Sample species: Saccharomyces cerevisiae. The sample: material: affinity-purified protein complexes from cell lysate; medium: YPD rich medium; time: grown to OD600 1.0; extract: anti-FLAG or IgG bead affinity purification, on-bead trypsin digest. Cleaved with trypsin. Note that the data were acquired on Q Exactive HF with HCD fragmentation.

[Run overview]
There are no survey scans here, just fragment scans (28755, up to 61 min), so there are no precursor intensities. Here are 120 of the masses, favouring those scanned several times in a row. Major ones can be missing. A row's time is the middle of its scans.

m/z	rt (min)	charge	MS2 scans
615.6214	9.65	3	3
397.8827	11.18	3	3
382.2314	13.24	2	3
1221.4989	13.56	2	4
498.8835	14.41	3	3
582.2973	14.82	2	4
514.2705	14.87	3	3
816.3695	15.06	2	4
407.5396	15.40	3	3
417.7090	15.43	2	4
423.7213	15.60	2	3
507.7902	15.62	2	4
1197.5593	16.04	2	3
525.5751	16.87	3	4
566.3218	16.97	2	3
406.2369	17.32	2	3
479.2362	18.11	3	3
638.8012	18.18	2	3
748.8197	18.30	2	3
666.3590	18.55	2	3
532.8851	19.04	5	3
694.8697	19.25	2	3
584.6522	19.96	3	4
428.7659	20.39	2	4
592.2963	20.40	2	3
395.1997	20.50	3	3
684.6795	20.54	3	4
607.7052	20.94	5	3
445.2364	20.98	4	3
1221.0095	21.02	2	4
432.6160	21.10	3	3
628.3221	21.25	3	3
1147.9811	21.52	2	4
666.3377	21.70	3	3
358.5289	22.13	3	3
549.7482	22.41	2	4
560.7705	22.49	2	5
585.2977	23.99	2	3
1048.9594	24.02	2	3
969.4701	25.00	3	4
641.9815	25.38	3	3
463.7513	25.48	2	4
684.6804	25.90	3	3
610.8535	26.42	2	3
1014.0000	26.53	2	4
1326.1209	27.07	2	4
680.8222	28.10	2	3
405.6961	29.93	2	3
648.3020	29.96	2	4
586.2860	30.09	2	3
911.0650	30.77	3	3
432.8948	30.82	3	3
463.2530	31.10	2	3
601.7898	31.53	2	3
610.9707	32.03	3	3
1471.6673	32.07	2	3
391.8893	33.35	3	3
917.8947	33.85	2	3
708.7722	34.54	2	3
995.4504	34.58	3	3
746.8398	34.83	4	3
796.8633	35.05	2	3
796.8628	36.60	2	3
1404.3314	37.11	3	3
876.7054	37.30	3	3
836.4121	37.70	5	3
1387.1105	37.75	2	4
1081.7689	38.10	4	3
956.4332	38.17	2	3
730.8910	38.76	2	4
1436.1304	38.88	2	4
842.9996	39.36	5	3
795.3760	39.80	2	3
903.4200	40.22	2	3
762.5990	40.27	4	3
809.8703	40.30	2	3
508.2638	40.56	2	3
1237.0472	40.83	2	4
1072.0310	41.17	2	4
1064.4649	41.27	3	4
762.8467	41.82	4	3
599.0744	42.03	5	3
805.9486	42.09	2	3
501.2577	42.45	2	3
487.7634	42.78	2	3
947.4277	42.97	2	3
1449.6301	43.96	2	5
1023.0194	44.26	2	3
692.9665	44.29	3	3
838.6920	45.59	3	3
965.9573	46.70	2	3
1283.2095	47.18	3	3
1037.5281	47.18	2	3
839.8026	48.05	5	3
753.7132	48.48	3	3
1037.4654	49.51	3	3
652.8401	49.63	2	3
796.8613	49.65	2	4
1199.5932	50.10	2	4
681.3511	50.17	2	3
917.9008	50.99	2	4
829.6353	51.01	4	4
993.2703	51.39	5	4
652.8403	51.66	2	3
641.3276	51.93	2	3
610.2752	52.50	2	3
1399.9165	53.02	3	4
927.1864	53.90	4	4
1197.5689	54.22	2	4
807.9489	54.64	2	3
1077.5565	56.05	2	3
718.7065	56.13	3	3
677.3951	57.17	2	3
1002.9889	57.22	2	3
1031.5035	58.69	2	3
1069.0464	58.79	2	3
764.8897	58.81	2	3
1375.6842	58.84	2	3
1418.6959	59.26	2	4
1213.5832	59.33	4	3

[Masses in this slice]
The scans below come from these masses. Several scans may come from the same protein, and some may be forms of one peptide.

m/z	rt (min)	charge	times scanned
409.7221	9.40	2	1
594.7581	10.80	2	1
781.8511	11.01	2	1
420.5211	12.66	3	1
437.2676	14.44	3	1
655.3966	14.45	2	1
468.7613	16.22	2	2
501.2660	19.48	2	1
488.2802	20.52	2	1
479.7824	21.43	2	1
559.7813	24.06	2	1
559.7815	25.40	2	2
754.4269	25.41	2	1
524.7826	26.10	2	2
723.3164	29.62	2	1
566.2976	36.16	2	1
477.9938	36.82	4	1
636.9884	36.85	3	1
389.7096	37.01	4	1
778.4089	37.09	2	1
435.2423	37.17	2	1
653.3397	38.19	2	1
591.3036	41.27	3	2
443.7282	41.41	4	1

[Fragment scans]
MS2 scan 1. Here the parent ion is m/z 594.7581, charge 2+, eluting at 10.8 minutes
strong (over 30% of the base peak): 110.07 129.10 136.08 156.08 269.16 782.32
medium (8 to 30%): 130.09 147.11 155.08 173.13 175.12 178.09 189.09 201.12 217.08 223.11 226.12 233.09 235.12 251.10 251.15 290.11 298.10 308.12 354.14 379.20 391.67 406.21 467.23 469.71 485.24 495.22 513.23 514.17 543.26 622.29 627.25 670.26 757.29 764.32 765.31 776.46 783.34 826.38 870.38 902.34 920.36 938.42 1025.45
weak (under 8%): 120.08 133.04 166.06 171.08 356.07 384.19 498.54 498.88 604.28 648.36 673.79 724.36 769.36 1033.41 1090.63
Annotated peaks:
y1 156.08
y2 269.16
y3 384.19
y4 485.24
y5 622.29
y6 782.32
y6(2+) 391.67
y8 938.42
y8(2+) 469.71
y9 1025.45
y9(2+) 513.23
b2 251.10
b3 308.12
b8 920.36
y2-H2O 251.15
y4-H2O 467.23
y5-H2O 604.28
y6-H2O 764.32
b2-H2O 233.09
b3-H2O 290.11
b8-H2O 902.34
a2 223.11
internal TD-CO 189.09
internal TD 217.08
internal C(+57.02)H 298.10
internal HTD 354.14
internal C(+57.02)HTD 514.17
immonium H 110.07
immonium C(cam) 133.04
immonium Y 136.08
Call: YSGVC(+57.02)HTDLH
ID confidence: 0.99
Other candidates: none close
Source protein: Alcohol dehydrogenase 1 (ADH1, P00330) (or a close relative)

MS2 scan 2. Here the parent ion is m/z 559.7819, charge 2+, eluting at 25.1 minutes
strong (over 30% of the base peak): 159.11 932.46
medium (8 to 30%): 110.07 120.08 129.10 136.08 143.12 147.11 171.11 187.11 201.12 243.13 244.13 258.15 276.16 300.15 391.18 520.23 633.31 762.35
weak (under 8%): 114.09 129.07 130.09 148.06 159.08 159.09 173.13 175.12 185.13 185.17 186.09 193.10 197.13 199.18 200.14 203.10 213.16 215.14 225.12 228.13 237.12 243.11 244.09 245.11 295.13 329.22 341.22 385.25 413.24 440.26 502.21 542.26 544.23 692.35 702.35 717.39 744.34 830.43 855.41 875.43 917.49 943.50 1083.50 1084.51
Annotated peaks:
y1 147.11
y2 276.16
y3 391.18
y4 520.23
y5 633.31
y6 762.35
y8 932.46
b2 187.11
b3 244.13
y1-H2O 129.10
y1-NH3 130.09
y2-H2O 258.15
y4-H2O 502.21
y6-H2O 744.34
a2 159.11
internal GI-CO 143.12
internal GI 171.11
internal IE-CO 215.14
internal IE-H2O 225.12
internal IE 243.13
internal GIE 300.15
internal GIEI 413.24
Call: SVGIEIEDEK
ID confidence: 0.99
Other candidates: none close
Source protein: Large ribosomal subunit protein P2A (RPP2A, P05319)

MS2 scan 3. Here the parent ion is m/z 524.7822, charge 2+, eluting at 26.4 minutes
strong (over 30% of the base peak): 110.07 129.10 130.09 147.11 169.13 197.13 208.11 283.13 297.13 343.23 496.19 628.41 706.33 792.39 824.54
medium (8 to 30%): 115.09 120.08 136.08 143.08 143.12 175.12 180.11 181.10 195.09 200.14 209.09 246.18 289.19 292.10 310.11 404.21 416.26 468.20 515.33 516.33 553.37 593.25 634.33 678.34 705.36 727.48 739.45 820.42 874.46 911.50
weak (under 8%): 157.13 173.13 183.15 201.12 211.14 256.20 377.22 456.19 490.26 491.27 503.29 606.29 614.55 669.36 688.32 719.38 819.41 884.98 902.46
Annotated peaks:
y1 147.11
y2 246.18
y3 343.23
y5 553.37
y6 739.45
y8 911.50
b2 195.09
b3 310.11
b4 496.19
b5 593.25
b5(2+) 297.13
b6 706.33
b8 902.46
y1-H2O 129.10
y1-NH3 130.09
b3-H2O 292.10
b6-H2O 688.32
a4 468.20
a6 678.34
a8 874.46
internal PV-CO 169.13
internal PL-CO 183.15
internal PV 197.13
internal PL 211.14
internal GDWP 456.19
immonium H 110.07
Call: HGDWPLPVK
ID confidence: 0.99
Other candidates: none close
Source protein: Alcohol dehydrogenase 1 (ADH1, P00330) (or a close relative)

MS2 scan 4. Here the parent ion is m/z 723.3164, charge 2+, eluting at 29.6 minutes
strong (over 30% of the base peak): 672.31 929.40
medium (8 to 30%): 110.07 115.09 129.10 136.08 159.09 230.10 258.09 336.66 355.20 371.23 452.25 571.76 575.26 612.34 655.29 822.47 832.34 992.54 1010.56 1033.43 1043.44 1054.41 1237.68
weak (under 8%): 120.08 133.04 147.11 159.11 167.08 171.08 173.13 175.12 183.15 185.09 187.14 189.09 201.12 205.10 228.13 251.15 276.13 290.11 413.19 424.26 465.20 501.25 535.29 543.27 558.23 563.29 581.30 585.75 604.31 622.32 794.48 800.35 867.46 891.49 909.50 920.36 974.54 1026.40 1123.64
Annotated peaks:
y1 205.10
y2 276.13
y3 413.19
b8 920.36
b10(2+) 585.75
b3-H2O 290.11
immonium H 110.07
immonium C(cam) 133.04
immonium Y 136.08
immonium W 159.09
Call: YSGVC(+57.02)HTDLHAW
ID confidence: 0.60
Other candidates: something unlisted (0.40)
Source protein: Alcohol dehydrogenase 1 (ADH1, P00330) (or a close relative), if the peptide is right

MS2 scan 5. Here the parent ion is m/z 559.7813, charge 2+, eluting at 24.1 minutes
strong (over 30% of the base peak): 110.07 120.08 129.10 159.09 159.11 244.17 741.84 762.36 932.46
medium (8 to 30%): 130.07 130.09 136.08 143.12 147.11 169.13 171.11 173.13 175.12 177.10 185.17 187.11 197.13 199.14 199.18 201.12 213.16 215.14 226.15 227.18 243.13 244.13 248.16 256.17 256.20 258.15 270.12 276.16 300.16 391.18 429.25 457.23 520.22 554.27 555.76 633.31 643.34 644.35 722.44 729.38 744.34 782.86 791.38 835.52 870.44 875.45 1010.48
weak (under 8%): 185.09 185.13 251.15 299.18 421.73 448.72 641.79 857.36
The same precursor as scan 2. The peaks in common include scan 2's b3, y1, y2, y3, y4, y5, y6 and y8.
Annotated peaks:
y1 147.11
y2 276.16
y3 391.18
y4 520.22
y5 633.31
y6 762.36
y8 932.46
b2 187.11
b3 244.13
y1-H2O 129.10
y1-NH3 130.09
y2-H2O 258.15
y6-H2O 744.34
a2 159.11
internal GIE 300.16
Call: SVGIEIEDEK
ID confidence: 0.99
Other candidates: none close
Source protein: Large ribosomal subunit protein P2A (RPP2A, P05319)

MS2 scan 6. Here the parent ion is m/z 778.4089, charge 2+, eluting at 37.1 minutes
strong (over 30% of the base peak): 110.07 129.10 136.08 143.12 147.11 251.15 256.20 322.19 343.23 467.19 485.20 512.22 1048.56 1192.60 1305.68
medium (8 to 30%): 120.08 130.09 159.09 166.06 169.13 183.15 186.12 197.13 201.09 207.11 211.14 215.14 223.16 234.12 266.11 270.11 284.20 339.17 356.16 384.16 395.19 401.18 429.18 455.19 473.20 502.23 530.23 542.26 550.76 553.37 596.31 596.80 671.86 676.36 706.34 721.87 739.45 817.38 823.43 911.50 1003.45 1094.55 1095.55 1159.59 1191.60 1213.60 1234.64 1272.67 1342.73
Relative to scan 3, the neutral mass is about 507.25 Da heavier. The peaks in common include scan 3's y1, y3, y5, y6 and y8. Shifted by that mass, divided by the ion's charge: that scan's b3 to 817.38 (b7 here), b4 to 1003.45 (b8 here), b5(2+) to 550.76 (b9(2+) here), b6 to 1213.60 (b10 here).
Annotated peaks:
y1 147.11
y3 343.23
y5 553.37
y6 739.45
y8 911.50
y9 1048.56
y10 1234.64
y11 1305.68
y12(2+) 721.87
b2 251.15
b3 322.19
b7 817.38
b8 1003.45
b8(2+) 502.23
b9(2+) 550.76
b10 1213.60
y1-H2O 129.10
y1-NH3 130.09
a2 223.16
immonium H 110.07
immonium W 159.09
Call: LHAWHGDWPLPVK
ID confidence: 0.99
Other candidates: none close
Source protein: Alcohol dehydrogenase 1 (ADH1, P00330) (or a close relative)

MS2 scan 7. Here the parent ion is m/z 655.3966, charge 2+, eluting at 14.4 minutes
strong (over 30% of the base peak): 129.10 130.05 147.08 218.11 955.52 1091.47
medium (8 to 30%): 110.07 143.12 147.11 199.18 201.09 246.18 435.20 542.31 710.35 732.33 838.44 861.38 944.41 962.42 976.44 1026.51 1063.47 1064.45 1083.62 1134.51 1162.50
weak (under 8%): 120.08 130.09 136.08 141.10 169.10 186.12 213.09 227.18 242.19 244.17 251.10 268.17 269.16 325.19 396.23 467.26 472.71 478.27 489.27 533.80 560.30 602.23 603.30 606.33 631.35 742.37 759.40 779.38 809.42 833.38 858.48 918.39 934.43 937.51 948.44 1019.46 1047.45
Annotated peaks:
y1 147.11
y2 246.18
y4 489.27
y5 560.30
y6 631.35
y7 759.40
y8 858.48
y9 955.52
y9(2+) 478.27
y10 1083.62
y10(2+) 542.31
b2 227.18
y1-H2O 129.10
y1-NH3 130.09
y7-NH3 742.37
y9-H2O 937.51
y10-NH3(2+) 533.80
a2 199.18
internal PVQ 325.19
internal PVQA 396.23
internal PVQAA 467.26
Call: LIKPVQAAQDVK
ID confidence: 0.99
Other candidates: none close
Source protein: Long-chain-fatty-acid--CoA ligase 1 (FAA1, P30624)

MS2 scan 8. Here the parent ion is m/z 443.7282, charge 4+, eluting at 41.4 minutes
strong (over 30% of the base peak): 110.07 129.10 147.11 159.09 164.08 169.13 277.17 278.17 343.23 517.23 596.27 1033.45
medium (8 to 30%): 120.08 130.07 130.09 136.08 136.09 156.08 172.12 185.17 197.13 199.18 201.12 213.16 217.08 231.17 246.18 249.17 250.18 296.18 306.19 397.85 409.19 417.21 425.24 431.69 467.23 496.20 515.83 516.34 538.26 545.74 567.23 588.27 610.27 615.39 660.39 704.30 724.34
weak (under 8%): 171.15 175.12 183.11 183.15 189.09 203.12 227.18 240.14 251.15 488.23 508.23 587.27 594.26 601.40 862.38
Relative to scan 6, the neutral mass is about 216.08 Da heavier. The peaks in common include scan 6's y1 and y3. Moved by the same mass, divided by the ion's charge: scan 6's b2 to 467.23 (b4 here), b3 to 538.26 (b5 here), b7 to 1033.45 (b9 here), b8(2+) to 610.27 (b10(2+) here).
Annotated peaks:
y1 147.11
y2 246.18
y3 343.23
y3(2+) 172.12
b2 217.08
b4 467.23
b5 538.26
b6 724.34
b9 1033.45
b9(2+) 517.23
b10(2+) 610.27
y1-H2O 129.10
y1-NH3 130.09
b9-H2O(2+) 508.23
a2 189.09
internal WHGD 496.20
immonium H 110.07
immonium W 159.09
Call: TDLHAWHGDWPLPVK
ID confidence: 0.99
Other candidates: none close
Source protein: Alcohol dehydrogenase 1 (ADH1, P00330) (or a close relative)

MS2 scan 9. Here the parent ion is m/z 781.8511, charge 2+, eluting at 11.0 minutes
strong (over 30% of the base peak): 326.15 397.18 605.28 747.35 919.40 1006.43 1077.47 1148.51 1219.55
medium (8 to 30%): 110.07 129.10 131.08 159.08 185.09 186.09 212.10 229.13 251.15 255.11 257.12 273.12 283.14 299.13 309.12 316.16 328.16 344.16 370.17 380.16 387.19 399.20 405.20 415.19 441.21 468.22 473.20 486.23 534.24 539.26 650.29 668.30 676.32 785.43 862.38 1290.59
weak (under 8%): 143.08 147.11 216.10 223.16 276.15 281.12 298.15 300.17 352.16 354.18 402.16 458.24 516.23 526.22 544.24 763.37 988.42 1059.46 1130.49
Annotated peaks:
y1 147.11
y2 276.15
y3 405.20
y4 534.24
y5 605.28
y6 676.32
y7 747.35
y8 862.38
y9 919.40
y10 1006.43
y11 1077.47
y12 1148.51
y13 1219.55
y14 1290.59
b2 159.08
b3 216.10
b4 273.12
b5 344.16
b6 415.19
b7 486.23
y1-H2O 129.10
y3-H2O 387.19
y4-H2O 516.23
y10-H2O 988.42
y11-H2O 1059.46
y12-H2O 1130.49
b4-H2O 255.11
b5-H2O 326.15
b6-H2O 397.18
b7-H2O 468.22
b8-H2O 539.26
a2 131.08
a5 316.16
a7 458.24
internal AA 143.08
internal AGG 186.09
internal AGGA 257.12
Call: SAGGAAAASGDAAAEEEK
ID confidence: 0.99
Other candidates: none close
Source protein: Large ribosomal subunit protein P2A (RPP2A, P05319)

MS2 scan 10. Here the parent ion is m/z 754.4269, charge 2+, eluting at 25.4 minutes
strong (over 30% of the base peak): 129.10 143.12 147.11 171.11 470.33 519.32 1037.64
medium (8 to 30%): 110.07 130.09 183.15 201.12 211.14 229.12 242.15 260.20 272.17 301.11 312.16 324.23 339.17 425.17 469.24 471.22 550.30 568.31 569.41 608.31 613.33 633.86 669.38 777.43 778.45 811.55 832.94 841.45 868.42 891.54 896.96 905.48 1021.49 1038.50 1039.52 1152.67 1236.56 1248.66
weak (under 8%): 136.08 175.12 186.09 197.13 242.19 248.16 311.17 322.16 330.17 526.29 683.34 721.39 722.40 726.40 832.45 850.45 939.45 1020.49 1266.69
Annotated peaks:
y1 147.11
y2 260.20
y4 470.33
y5 569.41
y7 811.55
y9 1037.64
y9(2+) 519.32
y10 1152.67
y11 1266.69
y11(2+) 633.86
y12(2+) 669.38
b2 171.11
b3 242.15
b5 471.22
b9 939.45
b12 1248.66
y1-H2O 129.10
y1-NH3 130.09
y2-H2O 242.19
b4-NH3 339.17
b10-NH3 1021.49
a2 143.12
internal PL-CO 183.15
internal AN 186.09
internal VP 197.13
internal PL 211.14
internal AND 301.11
internal PLI 324.23
internal PENK 469.24
internal PENKV 568.31
Call: GLANDPENKVPLIK
ID confidence: 0.99
Other candidates: none close
Source protein: Small ribosomal subunit protein eS12 (RPS12, P48589)

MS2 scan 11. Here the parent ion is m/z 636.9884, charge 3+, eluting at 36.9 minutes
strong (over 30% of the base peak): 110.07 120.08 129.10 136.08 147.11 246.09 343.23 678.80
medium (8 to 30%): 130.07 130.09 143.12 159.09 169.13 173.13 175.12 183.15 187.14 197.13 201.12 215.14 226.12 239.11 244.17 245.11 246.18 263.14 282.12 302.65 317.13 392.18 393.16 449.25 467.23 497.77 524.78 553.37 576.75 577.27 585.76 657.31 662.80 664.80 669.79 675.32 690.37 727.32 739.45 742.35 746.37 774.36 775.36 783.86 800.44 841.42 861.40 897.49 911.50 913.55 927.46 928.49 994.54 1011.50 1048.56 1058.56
Compared with scan 8, this peptide measures about 137.06 Da heavier. The peaks in common include that scan's y1, y2 and y3. Moved by the same mass, divided by the ion's charge: that scan's b5 to 675.32 (b6 here), b6 to 861.40 (b7 here), b9(2+) to 585.76 (b10(2+) here), b10(2+) to 678.80 (b11(2+) here).
Annotated peaks:
y1 147.11
y2 246.18
y3 343.23
y5 553.37
y6 739.45
y8 911.50
y9 1048.56
y9(2+) 524.78
b2 239.11
b4 467.23
b5(2+) 302.65
b6 675.32
b7 861.40
b10(2+) 585.76
b11(2+) 678.80
b12(2+) 727.32
b13(2+) 783.86
y1-H2O 129.10
y1-NH3 130.09
b6-H2O 657.31
b10-H2O(2+) 576.75
b11-H2O(2+) 669.79
internal PV-CO 169.13
internal PV 197.13
immonium H 110.07
immonium W 159.09
Call: HTDLHAWHGDWPLPVK
ID confidence: 0.99
Other candidates: none close
Source protein: Alcohol dehydrogenase 1 (ADH1, P00330) (or a close relative)

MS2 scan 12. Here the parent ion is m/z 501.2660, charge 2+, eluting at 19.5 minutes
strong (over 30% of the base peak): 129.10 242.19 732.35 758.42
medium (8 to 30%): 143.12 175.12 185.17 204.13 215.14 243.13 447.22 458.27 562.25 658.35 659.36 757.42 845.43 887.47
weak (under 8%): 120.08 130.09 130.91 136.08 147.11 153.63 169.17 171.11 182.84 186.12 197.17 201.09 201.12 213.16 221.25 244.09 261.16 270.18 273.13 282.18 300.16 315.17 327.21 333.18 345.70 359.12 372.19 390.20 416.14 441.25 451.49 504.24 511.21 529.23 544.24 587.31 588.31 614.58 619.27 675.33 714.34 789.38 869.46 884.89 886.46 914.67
Annotated peaks:
y1 147.11
y2 204.13
y3 333.18
y4 390.20
y5 447.22
y6 562.25
y7 675.33
y8 732.35
y9 845.43
b2 270.18
b3 327.21
y1-NH3 130.09
y2-H2O 186.12
y3-H2O 315.17
y4-H2O 372.19
y6-H2O 544.24
y8-H2O 714.34
a1 129.10
a2 242.19
internal LG-CO 143.12
internal LG 171.11
internal GGE 244.09
internal DGGE 359.12
Call: (+57.02)-VLGIDGGEGK
ID confidence: 0.75
Other candidates: something unlisted (0.25)
Source protein: Alcohol dehydrogenase 1 (ADH1, P00330), if the peptide is right

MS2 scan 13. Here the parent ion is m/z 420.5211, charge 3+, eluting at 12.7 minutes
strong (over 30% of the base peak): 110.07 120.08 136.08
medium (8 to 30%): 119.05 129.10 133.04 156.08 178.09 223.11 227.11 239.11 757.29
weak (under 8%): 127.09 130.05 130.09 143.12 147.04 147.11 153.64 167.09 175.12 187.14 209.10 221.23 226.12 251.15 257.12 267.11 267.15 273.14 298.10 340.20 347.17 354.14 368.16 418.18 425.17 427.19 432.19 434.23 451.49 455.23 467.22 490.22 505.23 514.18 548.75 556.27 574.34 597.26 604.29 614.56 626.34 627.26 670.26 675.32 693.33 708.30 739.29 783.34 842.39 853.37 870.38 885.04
Against scan 1, the neutral mass is about 71.04 Da heavier. Moved by the same mass: that scan's y1 to 227.11 (y2 here), y2 to 340.20 (y3 here), y3 to 455.23 (y4 here), y4 to 556.27 (y5 here), y5 to 693.33 (y6 here).
Annotated peaks:
y2 227.11
y3 340.20
y4 455.23
y5 556.27
y6 693.33
y6(2+) 347.17
y7 853.37
y7(2+) 427.19
y9(2+) 505.23
y10(2+) 548.75
y2-H2O 209.10
y6-H2O 675.32
y7-H2O(2+) 418.18
a2 223.11
internal HT 239.11
internal LH 251.15
internal C(+57.02)H 298.10
internal HTD 354.14
internal HTDL 467.22
internal C(+57.02)HTD 514.18
immonium H 110.07
immonium C(cam) 133.04
immonium Y 136.08
Call: YSGVC(+57.02)HTDLHA
ID confidence: 0.99
Other candidates: none close
Source protein: Alcohol dehydrogenase 1 (ADH1, P00330) (or a close relative)

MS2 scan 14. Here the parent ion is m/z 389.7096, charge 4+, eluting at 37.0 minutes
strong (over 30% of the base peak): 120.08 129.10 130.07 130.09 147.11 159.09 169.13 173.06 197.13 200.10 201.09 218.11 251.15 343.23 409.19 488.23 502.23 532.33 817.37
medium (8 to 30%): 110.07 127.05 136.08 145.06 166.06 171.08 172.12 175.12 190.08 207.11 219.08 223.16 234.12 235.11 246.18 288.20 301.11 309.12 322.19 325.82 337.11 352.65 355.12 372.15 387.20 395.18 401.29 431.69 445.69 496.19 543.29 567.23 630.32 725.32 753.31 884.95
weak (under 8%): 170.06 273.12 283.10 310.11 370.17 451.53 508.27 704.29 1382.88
Same neutral mass as scan 6, in a different charge state and at about the same time. Shared peaks include that scan's b2, b3, b7, b8(2+), y1 and y3.
Annotated peaks:
y1 147.11
y2 246.18
y3 343.23
y3(2+) 172.12
b2 251.15
b3 322.19
b4 508.27
b7 817.37
b7(2+) 409.19
b8(2+) 502.23
y1-H2O 129.10
y1-NH3 130.09
a2 223.16
internal HGD 310.11
internal HAW 395.18
internal WHGD 496.19
immonium H 110.07
immonium W 159.09
Call: LHAWHGDWPLPVK
ID confidence: 0.99
Other candidates: none close
Source protein: Alcohol dehydrogenase 1 (ADH1, P00330) (or a close relative)

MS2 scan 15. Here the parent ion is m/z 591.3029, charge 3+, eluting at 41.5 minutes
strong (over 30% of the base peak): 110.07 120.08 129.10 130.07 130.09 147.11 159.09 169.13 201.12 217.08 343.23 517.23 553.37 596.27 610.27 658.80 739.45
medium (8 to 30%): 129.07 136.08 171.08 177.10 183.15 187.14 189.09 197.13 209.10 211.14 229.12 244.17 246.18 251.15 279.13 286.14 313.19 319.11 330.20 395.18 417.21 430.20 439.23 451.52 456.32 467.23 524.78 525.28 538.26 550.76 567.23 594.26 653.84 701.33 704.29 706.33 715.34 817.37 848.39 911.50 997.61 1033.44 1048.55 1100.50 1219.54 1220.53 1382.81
The same neutral mass as scan 8, in a different charge state and at about the same time. Shared peaks include scan 8's b4, b5, b9, b9(2+), b10(2+), y1, y2 and y3.
Annotated peaks:
y1 147.11
y2 246.18
y3 343.23
y4 456.32
y5 553.37
y6 739.45
y8 911.50
y9 1048.55
y9(2+) 524.78
b2 217.08
b4 467.23
b5 538.26
b9 1033.44
b9(2+) 517.23
b10 1219.54
b10(2+) 610.27
b11(2+) 658.80
b12(2+) 715.34
y1-H2O 129.10
y1-NH3 130.09
b6-H2O 706.33
a2 189.09
a4 439.23
internal PV-CO 169.13
internal PL-CO 183.15
internal PV 197.13
internal DL-CO 201.12
internal HA 209.10
internal PL 211.14
internal DL 229.12
internal LH 251.15
internal HAW 395.18
immonium H 110.07
immonium W 159.09
y9(2+)+i 525.28
Call: TDLHAWHGDWPLPVK
ID confidence: 0.99
Other candidates: none close
Source protein: Alcohol dehydrogenase 1 (ADH1, P00330) (or a close relative)

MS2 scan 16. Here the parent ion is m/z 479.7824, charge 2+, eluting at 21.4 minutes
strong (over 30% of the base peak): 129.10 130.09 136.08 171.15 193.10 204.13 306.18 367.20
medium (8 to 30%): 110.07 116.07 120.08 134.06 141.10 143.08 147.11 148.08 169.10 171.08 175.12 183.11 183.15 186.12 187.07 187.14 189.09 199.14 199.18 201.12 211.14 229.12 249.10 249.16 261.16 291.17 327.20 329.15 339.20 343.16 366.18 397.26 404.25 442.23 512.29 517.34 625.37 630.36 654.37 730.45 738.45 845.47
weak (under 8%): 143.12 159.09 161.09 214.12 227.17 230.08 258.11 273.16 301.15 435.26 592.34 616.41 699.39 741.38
Annotated peaks:
y1 147.11
y2 204.13
y3 291.17
y4 404.25
y5 517.34
y6 616.41
y7 730.45
y8 845.47
b2 229.12
b3 343.16
b4 442.23
y1-H2O 129.10
y1-NH3 130.09
y2-H2O 186.12
y3-H2O 273.16
a2 201.12
internal NVI 327.20
internal DNV 329.15
Call: IDNVIISGK
ID confidence: 0.99
Other candidates: none close
Source protein: T-complex protein 1 subunit epsilon (CCT5, P40413)

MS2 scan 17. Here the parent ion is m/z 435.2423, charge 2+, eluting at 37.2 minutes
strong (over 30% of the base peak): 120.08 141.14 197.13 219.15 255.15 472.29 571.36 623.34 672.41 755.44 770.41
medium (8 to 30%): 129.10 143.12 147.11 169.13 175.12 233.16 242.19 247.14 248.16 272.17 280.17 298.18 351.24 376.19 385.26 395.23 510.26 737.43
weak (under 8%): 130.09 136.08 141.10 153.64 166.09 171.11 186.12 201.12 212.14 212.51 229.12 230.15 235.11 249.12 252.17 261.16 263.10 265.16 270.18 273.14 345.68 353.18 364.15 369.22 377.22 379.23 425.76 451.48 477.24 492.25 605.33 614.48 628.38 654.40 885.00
Annotated peaks:
y1 147.11
y2 248.16
y3 395.23
y4 510.26
y5 623.34
y6 770.41
b2 247.14
y1-H2O 129.10
y1-NH3 130.09
y2-H2O 230.15
y3-H2O 377.22
y4-H2O 492.25
y5-H2O 605.33
a2 219.15
internal DFT 364.15
internal FID 376.19
internal IDFT 477.24
immonium F 120.08
Call: VFIDFTK
ID confidence: 0.99
Other candidates: none close
Source protein: Alcohol dehydrogenase 1 (ADH1, P00330) (or a close relative)

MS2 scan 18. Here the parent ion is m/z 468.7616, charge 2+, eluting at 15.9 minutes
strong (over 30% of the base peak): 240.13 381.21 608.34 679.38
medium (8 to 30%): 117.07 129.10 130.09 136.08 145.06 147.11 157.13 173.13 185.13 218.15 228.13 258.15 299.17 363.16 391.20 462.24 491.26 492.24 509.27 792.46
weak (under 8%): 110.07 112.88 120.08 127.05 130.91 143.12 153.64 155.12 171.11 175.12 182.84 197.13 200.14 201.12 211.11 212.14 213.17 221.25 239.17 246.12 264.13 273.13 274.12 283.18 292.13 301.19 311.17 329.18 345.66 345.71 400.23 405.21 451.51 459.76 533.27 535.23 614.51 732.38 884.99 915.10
Annotated peaks:
y1 147.11
y2 218.15
y3 381.21
y4 509.27
y5 608.34
y6 679.38
y7 792.46
b2 145.06
b3 258.15
b4 329.18
y1-H2O 129.10
y1-NH3 130.09
y2-H2O 200.14
y2-NH3 201.12
y4-H2O 491.26
y4-NH3 492.24
b2-H2O 127.05
b3-H2O 240.13
b4-H2O 311.17
a2 117.07
a4 301.19
prec-H2O(2+) 459.76
internal AV-CO 143.12
internal LA-CO 157.13
internal AV 171.11
internal LA 185.13
internal VQ 228.13
internal QY-CO 264.13
internal QY 292.13
internal AVQ 299.17
internal VQY 391.20
internal AVQY 462.24
immonium Y 136.08
Call: GSLAVQYAK
ID confidence: 0.99
Other candidates: none close
Source protein: Alcohol dehydrogenase 1 (ADH1, P00330) (or a close relative)

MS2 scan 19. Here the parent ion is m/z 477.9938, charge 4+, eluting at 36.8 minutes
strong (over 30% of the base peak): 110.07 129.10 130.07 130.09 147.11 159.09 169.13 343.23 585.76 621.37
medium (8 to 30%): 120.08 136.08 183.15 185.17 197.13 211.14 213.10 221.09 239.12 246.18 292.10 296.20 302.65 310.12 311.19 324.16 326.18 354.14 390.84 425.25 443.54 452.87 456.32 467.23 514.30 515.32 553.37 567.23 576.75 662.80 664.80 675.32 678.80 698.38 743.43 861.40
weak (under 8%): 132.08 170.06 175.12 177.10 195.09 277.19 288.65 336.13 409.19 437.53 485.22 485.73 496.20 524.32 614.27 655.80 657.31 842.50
Same neutral mass as scan 11, in a different charge state and at about the same time. The peaks in common include scan 11's b6, b7, b10(2+), b11(2+), y1, y2, y3 and y5.
Annotated peaks:
y1 147.11
y2 246.18
y3 343.23
y4 456.32
y5 553.37
y5(2+) 277.19
b2 239.12
b3 354.14
b4 467.23
b5(2+) 302.65
b6 675.32
b7 861.40
b10(2+) 585.76
b10(3+) 390.84
b11(2+) 678.80
b11(3+) 452.87
b12(3+) 485.22
y1-H2O 129.10
y1-NH3 130.09
b3-H2O 336.13
b6-H2O 657.31
b10-H2O(2+) 576.75
internal PV-CO 169.13
internal PL-CO 183.15
internal HG 195.09
internal PV 197.13
internal PL 211.14
internal HGD 310.12
internal WHGD 496.20
immonium H 110.07
immonium W 159.09
Call: HTDLHAWHGDWPLPVK
ID confidence: 0.99
Other candidates: none close
Source protein: Alcohol dehydrogenase 1 (ADH1, P00330) (or a close relative)

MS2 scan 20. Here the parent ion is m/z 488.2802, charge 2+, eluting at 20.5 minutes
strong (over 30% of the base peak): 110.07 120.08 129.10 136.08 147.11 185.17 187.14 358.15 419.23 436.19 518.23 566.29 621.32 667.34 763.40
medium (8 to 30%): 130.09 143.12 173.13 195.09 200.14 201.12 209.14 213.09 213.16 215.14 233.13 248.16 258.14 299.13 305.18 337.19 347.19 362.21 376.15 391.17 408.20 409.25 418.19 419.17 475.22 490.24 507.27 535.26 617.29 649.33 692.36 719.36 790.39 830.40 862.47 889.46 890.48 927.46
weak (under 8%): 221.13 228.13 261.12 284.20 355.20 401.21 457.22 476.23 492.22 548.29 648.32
Annotated peaks:
y1 147.11
y5 621.32
y6 692.36
y7 763.40
y8 862.47
b2 213.16
b3 284.20
y1-H2O 129.10
y1-NH3 130.09
a2 185.17
internal PDY 376.15
internal PDYV 475.22
immonium Y 136.08
Call: IVAAPDYVK
ID confidence: 0.99
Other candidates: none close
Source protein: Homocitrate synthase, cytosolic isozyme (LYS20, P48570)

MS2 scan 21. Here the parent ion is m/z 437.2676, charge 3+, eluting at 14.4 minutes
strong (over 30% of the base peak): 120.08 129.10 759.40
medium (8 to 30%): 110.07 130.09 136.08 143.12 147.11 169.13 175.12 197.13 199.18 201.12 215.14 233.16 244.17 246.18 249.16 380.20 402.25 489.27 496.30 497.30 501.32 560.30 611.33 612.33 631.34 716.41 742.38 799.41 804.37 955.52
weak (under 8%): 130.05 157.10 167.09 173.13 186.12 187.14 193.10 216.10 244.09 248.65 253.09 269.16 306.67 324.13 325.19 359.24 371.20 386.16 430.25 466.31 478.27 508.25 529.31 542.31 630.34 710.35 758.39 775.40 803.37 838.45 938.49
Same neutral mass as scan 7, at another charge and at about the same time. The peaks in common include that scan's y2, y4, y5, y6, y7, y9, y9(2+) and y10(2+).
Annotated peaks:
y1 147.11
y2 246.18
y4 489.27
y5 560.30
y6 631.34
y7 759.40
y7(2+) 380.20
y9 955.52
y9(2+) 478.27
y10(2+) 542.31
y1-H2O 129.10
y1-NH3 130.09
y7-NH3 742.38
y7-H2O(2+) 371.20
y9-NH3 938.49
b3-H2O(2+) 169.13
a2 199.18
internal PVQ 325.19
Call: LIKPVQAAQDVK
ID confidence: 0.99
Other candidates: none close
Source protein: Long-chain-fatty-acid--CoA ligase 1 (FAA1, P30624)

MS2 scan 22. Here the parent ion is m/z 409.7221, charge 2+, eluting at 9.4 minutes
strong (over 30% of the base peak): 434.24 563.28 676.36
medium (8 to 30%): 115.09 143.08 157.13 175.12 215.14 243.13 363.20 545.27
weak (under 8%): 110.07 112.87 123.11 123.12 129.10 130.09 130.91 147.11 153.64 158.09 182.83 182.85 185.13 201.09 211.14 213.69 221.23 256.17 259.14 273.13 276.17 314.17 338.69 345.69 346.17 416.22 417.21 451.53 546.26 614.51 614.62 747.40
Annotated peaks:
y1 175.12
y2 276.17
y3 363.20
y4 434.24
y5 563.28
y6 676.36
y6(2+) 338.69
y7 747.40
b2 143.08
b3 256.17
y1-NH3 158.09
y2-NH3 259.14
y3-NH3 346.17
y4-H2O 416.22
y4-NH3 417.21
y5-H2O 545.27
y5-NH3 546.26
a2 115.09
internal AI-CO 157.13
internal AI 185.13
internal EA 201.09
internal IE-CO 215.14
internal IE 243.13
internal AIE 314.17
Call: AAIEASTR
ID confidence: 0.99
Other candidates: none close
Source protein: Alcohol dehydrogenase 1 (ADH1, P00330) (or a close relative)

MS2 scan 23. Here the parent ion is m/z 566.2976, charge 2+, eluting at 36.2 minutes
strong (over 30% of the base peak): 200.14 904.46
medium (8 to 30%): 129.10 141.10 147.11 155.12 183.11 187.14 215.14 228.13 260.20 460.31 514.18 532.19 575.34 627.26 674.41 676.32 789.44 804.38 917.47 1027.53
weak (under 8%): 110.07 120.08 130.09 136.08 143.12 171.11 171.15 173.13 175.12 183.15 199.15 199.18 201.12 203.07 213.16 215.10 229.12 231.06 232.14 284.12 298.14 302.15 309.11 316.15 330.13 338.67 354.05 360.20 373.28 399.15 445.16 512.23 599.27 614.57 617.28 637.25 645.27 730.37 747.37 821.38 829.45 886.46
Annotated peaks:
y1 147.11
y2 260.20
y3 373.28
y4 460.31
y5 575.34
y6 674.41
y7 789.44
y8 904.46
b2 228.13
y1-H2O 129.10
y1-NH3 130.09
y8-H2O 886.46
a2 200.14
internal SI-CO 173.13
internal SI-H2O 183.11
internal SI 201.12
internal DS 203.07
internal DV 215.10
internal ID 229.12
internal DD 231.06
internal DSI-H2O 298.14
internal DSI 316.15
internal DDV 330.13
internal DDVD 445.16
Call: NIDDVDSIIK
ID confidence: 0.99
Other candidates: none close
Source protein: Homocitrate synthase, cytosolic isozyme (LYS20, P48570) (or a close relative)

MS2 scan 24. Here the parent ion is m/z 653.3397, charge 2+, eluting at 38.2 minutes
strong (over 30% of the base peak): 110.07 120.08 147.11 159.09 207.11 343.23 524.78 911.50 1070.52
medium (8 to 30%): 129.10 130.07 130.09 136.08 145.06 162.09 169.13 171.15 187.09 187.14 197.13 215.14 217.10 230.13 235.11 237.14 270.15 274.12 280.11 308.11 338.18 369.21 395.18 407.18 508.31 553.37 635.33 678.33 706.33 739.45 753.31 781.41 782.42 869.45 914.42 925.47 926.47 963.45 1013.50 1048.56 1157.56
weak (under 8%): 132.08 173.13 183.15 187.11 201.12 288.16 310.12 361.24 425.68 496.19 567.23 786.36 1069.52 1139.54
Against scan 6, the neutral mass is about 250.14 Da lighter. The peaks in common include scan 6's y1, y3, y5, y6, y8 and y9. Moved by the same mass, divided by the ion's charge: scan 6's b7 to 567.23 (b5 here), b8 to 753.31 (b6 here), b9(2+) to 425.68 (b7(2+) here), b10 to 963.45 (b8 here).
Annotated peaks:
y1 147.11
y3 343.23
y5 553.37
y6 739.45
y8 911.50
y9 1048.56
y9(2+) 524.78
b3 395.18
b5 567.23
b6 753.31
b7(2+) 425.68
b8 963.45
y1-H2O 129.10
y1-NH3 130.09
a2 230.13
internal HGD 310.12
immonium H 110.07
immonium W 159.09
Call: AWHGDWPLPVK
ID confidence: 0.99
Other candidates: none close
Source protein: Alcohol dehydrogenase 1 (ADH1, P00330) (or a close relative)

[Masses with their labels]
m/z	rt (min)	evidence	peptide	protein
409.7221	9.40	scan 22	AAIEASTR	ADH1 (or a close relative)
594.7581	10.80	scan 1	YSGVC(+57.02)HTDLH	ADH1 (or a close relative)
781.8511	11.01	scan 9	SAGGAAAASGDAAAEEEK	RPP2A
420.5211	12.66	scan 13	YSGVC(+57.02)HTDLHA	ADH1 (or a close relative)
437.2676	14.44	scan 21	LIKPVQAAQDVK	FAA1
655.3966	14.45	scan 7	LIKPVQAAQDVK	FAA1
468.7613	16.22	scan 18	GSLAVQYAK	ADH1 (or a close relative)
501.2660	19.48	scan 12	(+57.02)-VLGIDGGEGK (uncertain)	ADH1, if the peptide is right
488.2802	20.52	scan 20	IVAAPDYVK	LYS20
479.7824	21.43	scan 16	IDNVIISGK	CCT5
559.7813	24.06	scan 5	SVGIEIEDEK	RPP2A
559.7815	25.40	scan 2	SVGIEIEDEK	RPP2A
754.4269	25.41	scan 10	GLANDPENKVPLIK	RPS12
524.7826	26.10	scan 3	HGDWPLPVK	ADH1 (or a close relative)
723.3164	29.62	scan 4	YSGVC(+57.02)HTDLHAW (uncertain)	ADH1 (or a close relative), if the peptide is right
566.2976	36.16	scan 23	NIDDVDSIIK	LYS20 (or a close relative)
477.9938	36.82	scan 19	HTDLHAWHGDWPLPVK	ADH1 (or a close relative)
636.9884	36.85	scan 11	HTDLHAWHGDWPLPVK	ADH1 (or a close relative)
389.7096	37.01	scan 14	LHAWHGDWPLPVK	ADH1 (or a close relative)
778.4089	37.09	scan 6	LHAWHGDWPLPVK	ADH1 (or a close relative)
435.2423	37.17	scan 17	VFIDFTK	ADH1 (or a close relative)
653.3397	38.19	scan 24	AWHGDWPLPVK	ADH1 (or a close relative)
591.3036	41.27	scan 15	TDLHAWHGDWPLPVK	ADH1 (or a close relative)
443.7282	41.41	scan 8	TDLHAWHGDWPLPVK	ADH1 (or a close relative)

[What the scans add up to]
- Scans 1, 3, 6, 8, 11, 13, 14, 15, 17, 18, 19, 22 and 24: 10 peptides of Alcohol dehydrogenase 1 (ADH1, P00330). These scans cover residues 40-60, 184-192, 218-224 and 251-258 of its 348 residues. Each could also come from a close relative. Scans 4 and 12 may belong here too.
- Scans 2, 5 and 9: 2 peptides of Large ribosomal subunit protein P2A (RPP2A, P05319). These scans cover residues 28-37 and 71-88 of its 106 residues.
- Scans 20 and 23: 2 peptides of Homocitrate synthase, cytosolic isozyme (LYS20, P48570). These scans cover residues 259-267 and 379-388 of its 428 residues. 1 of the peptides could also come from a close relative.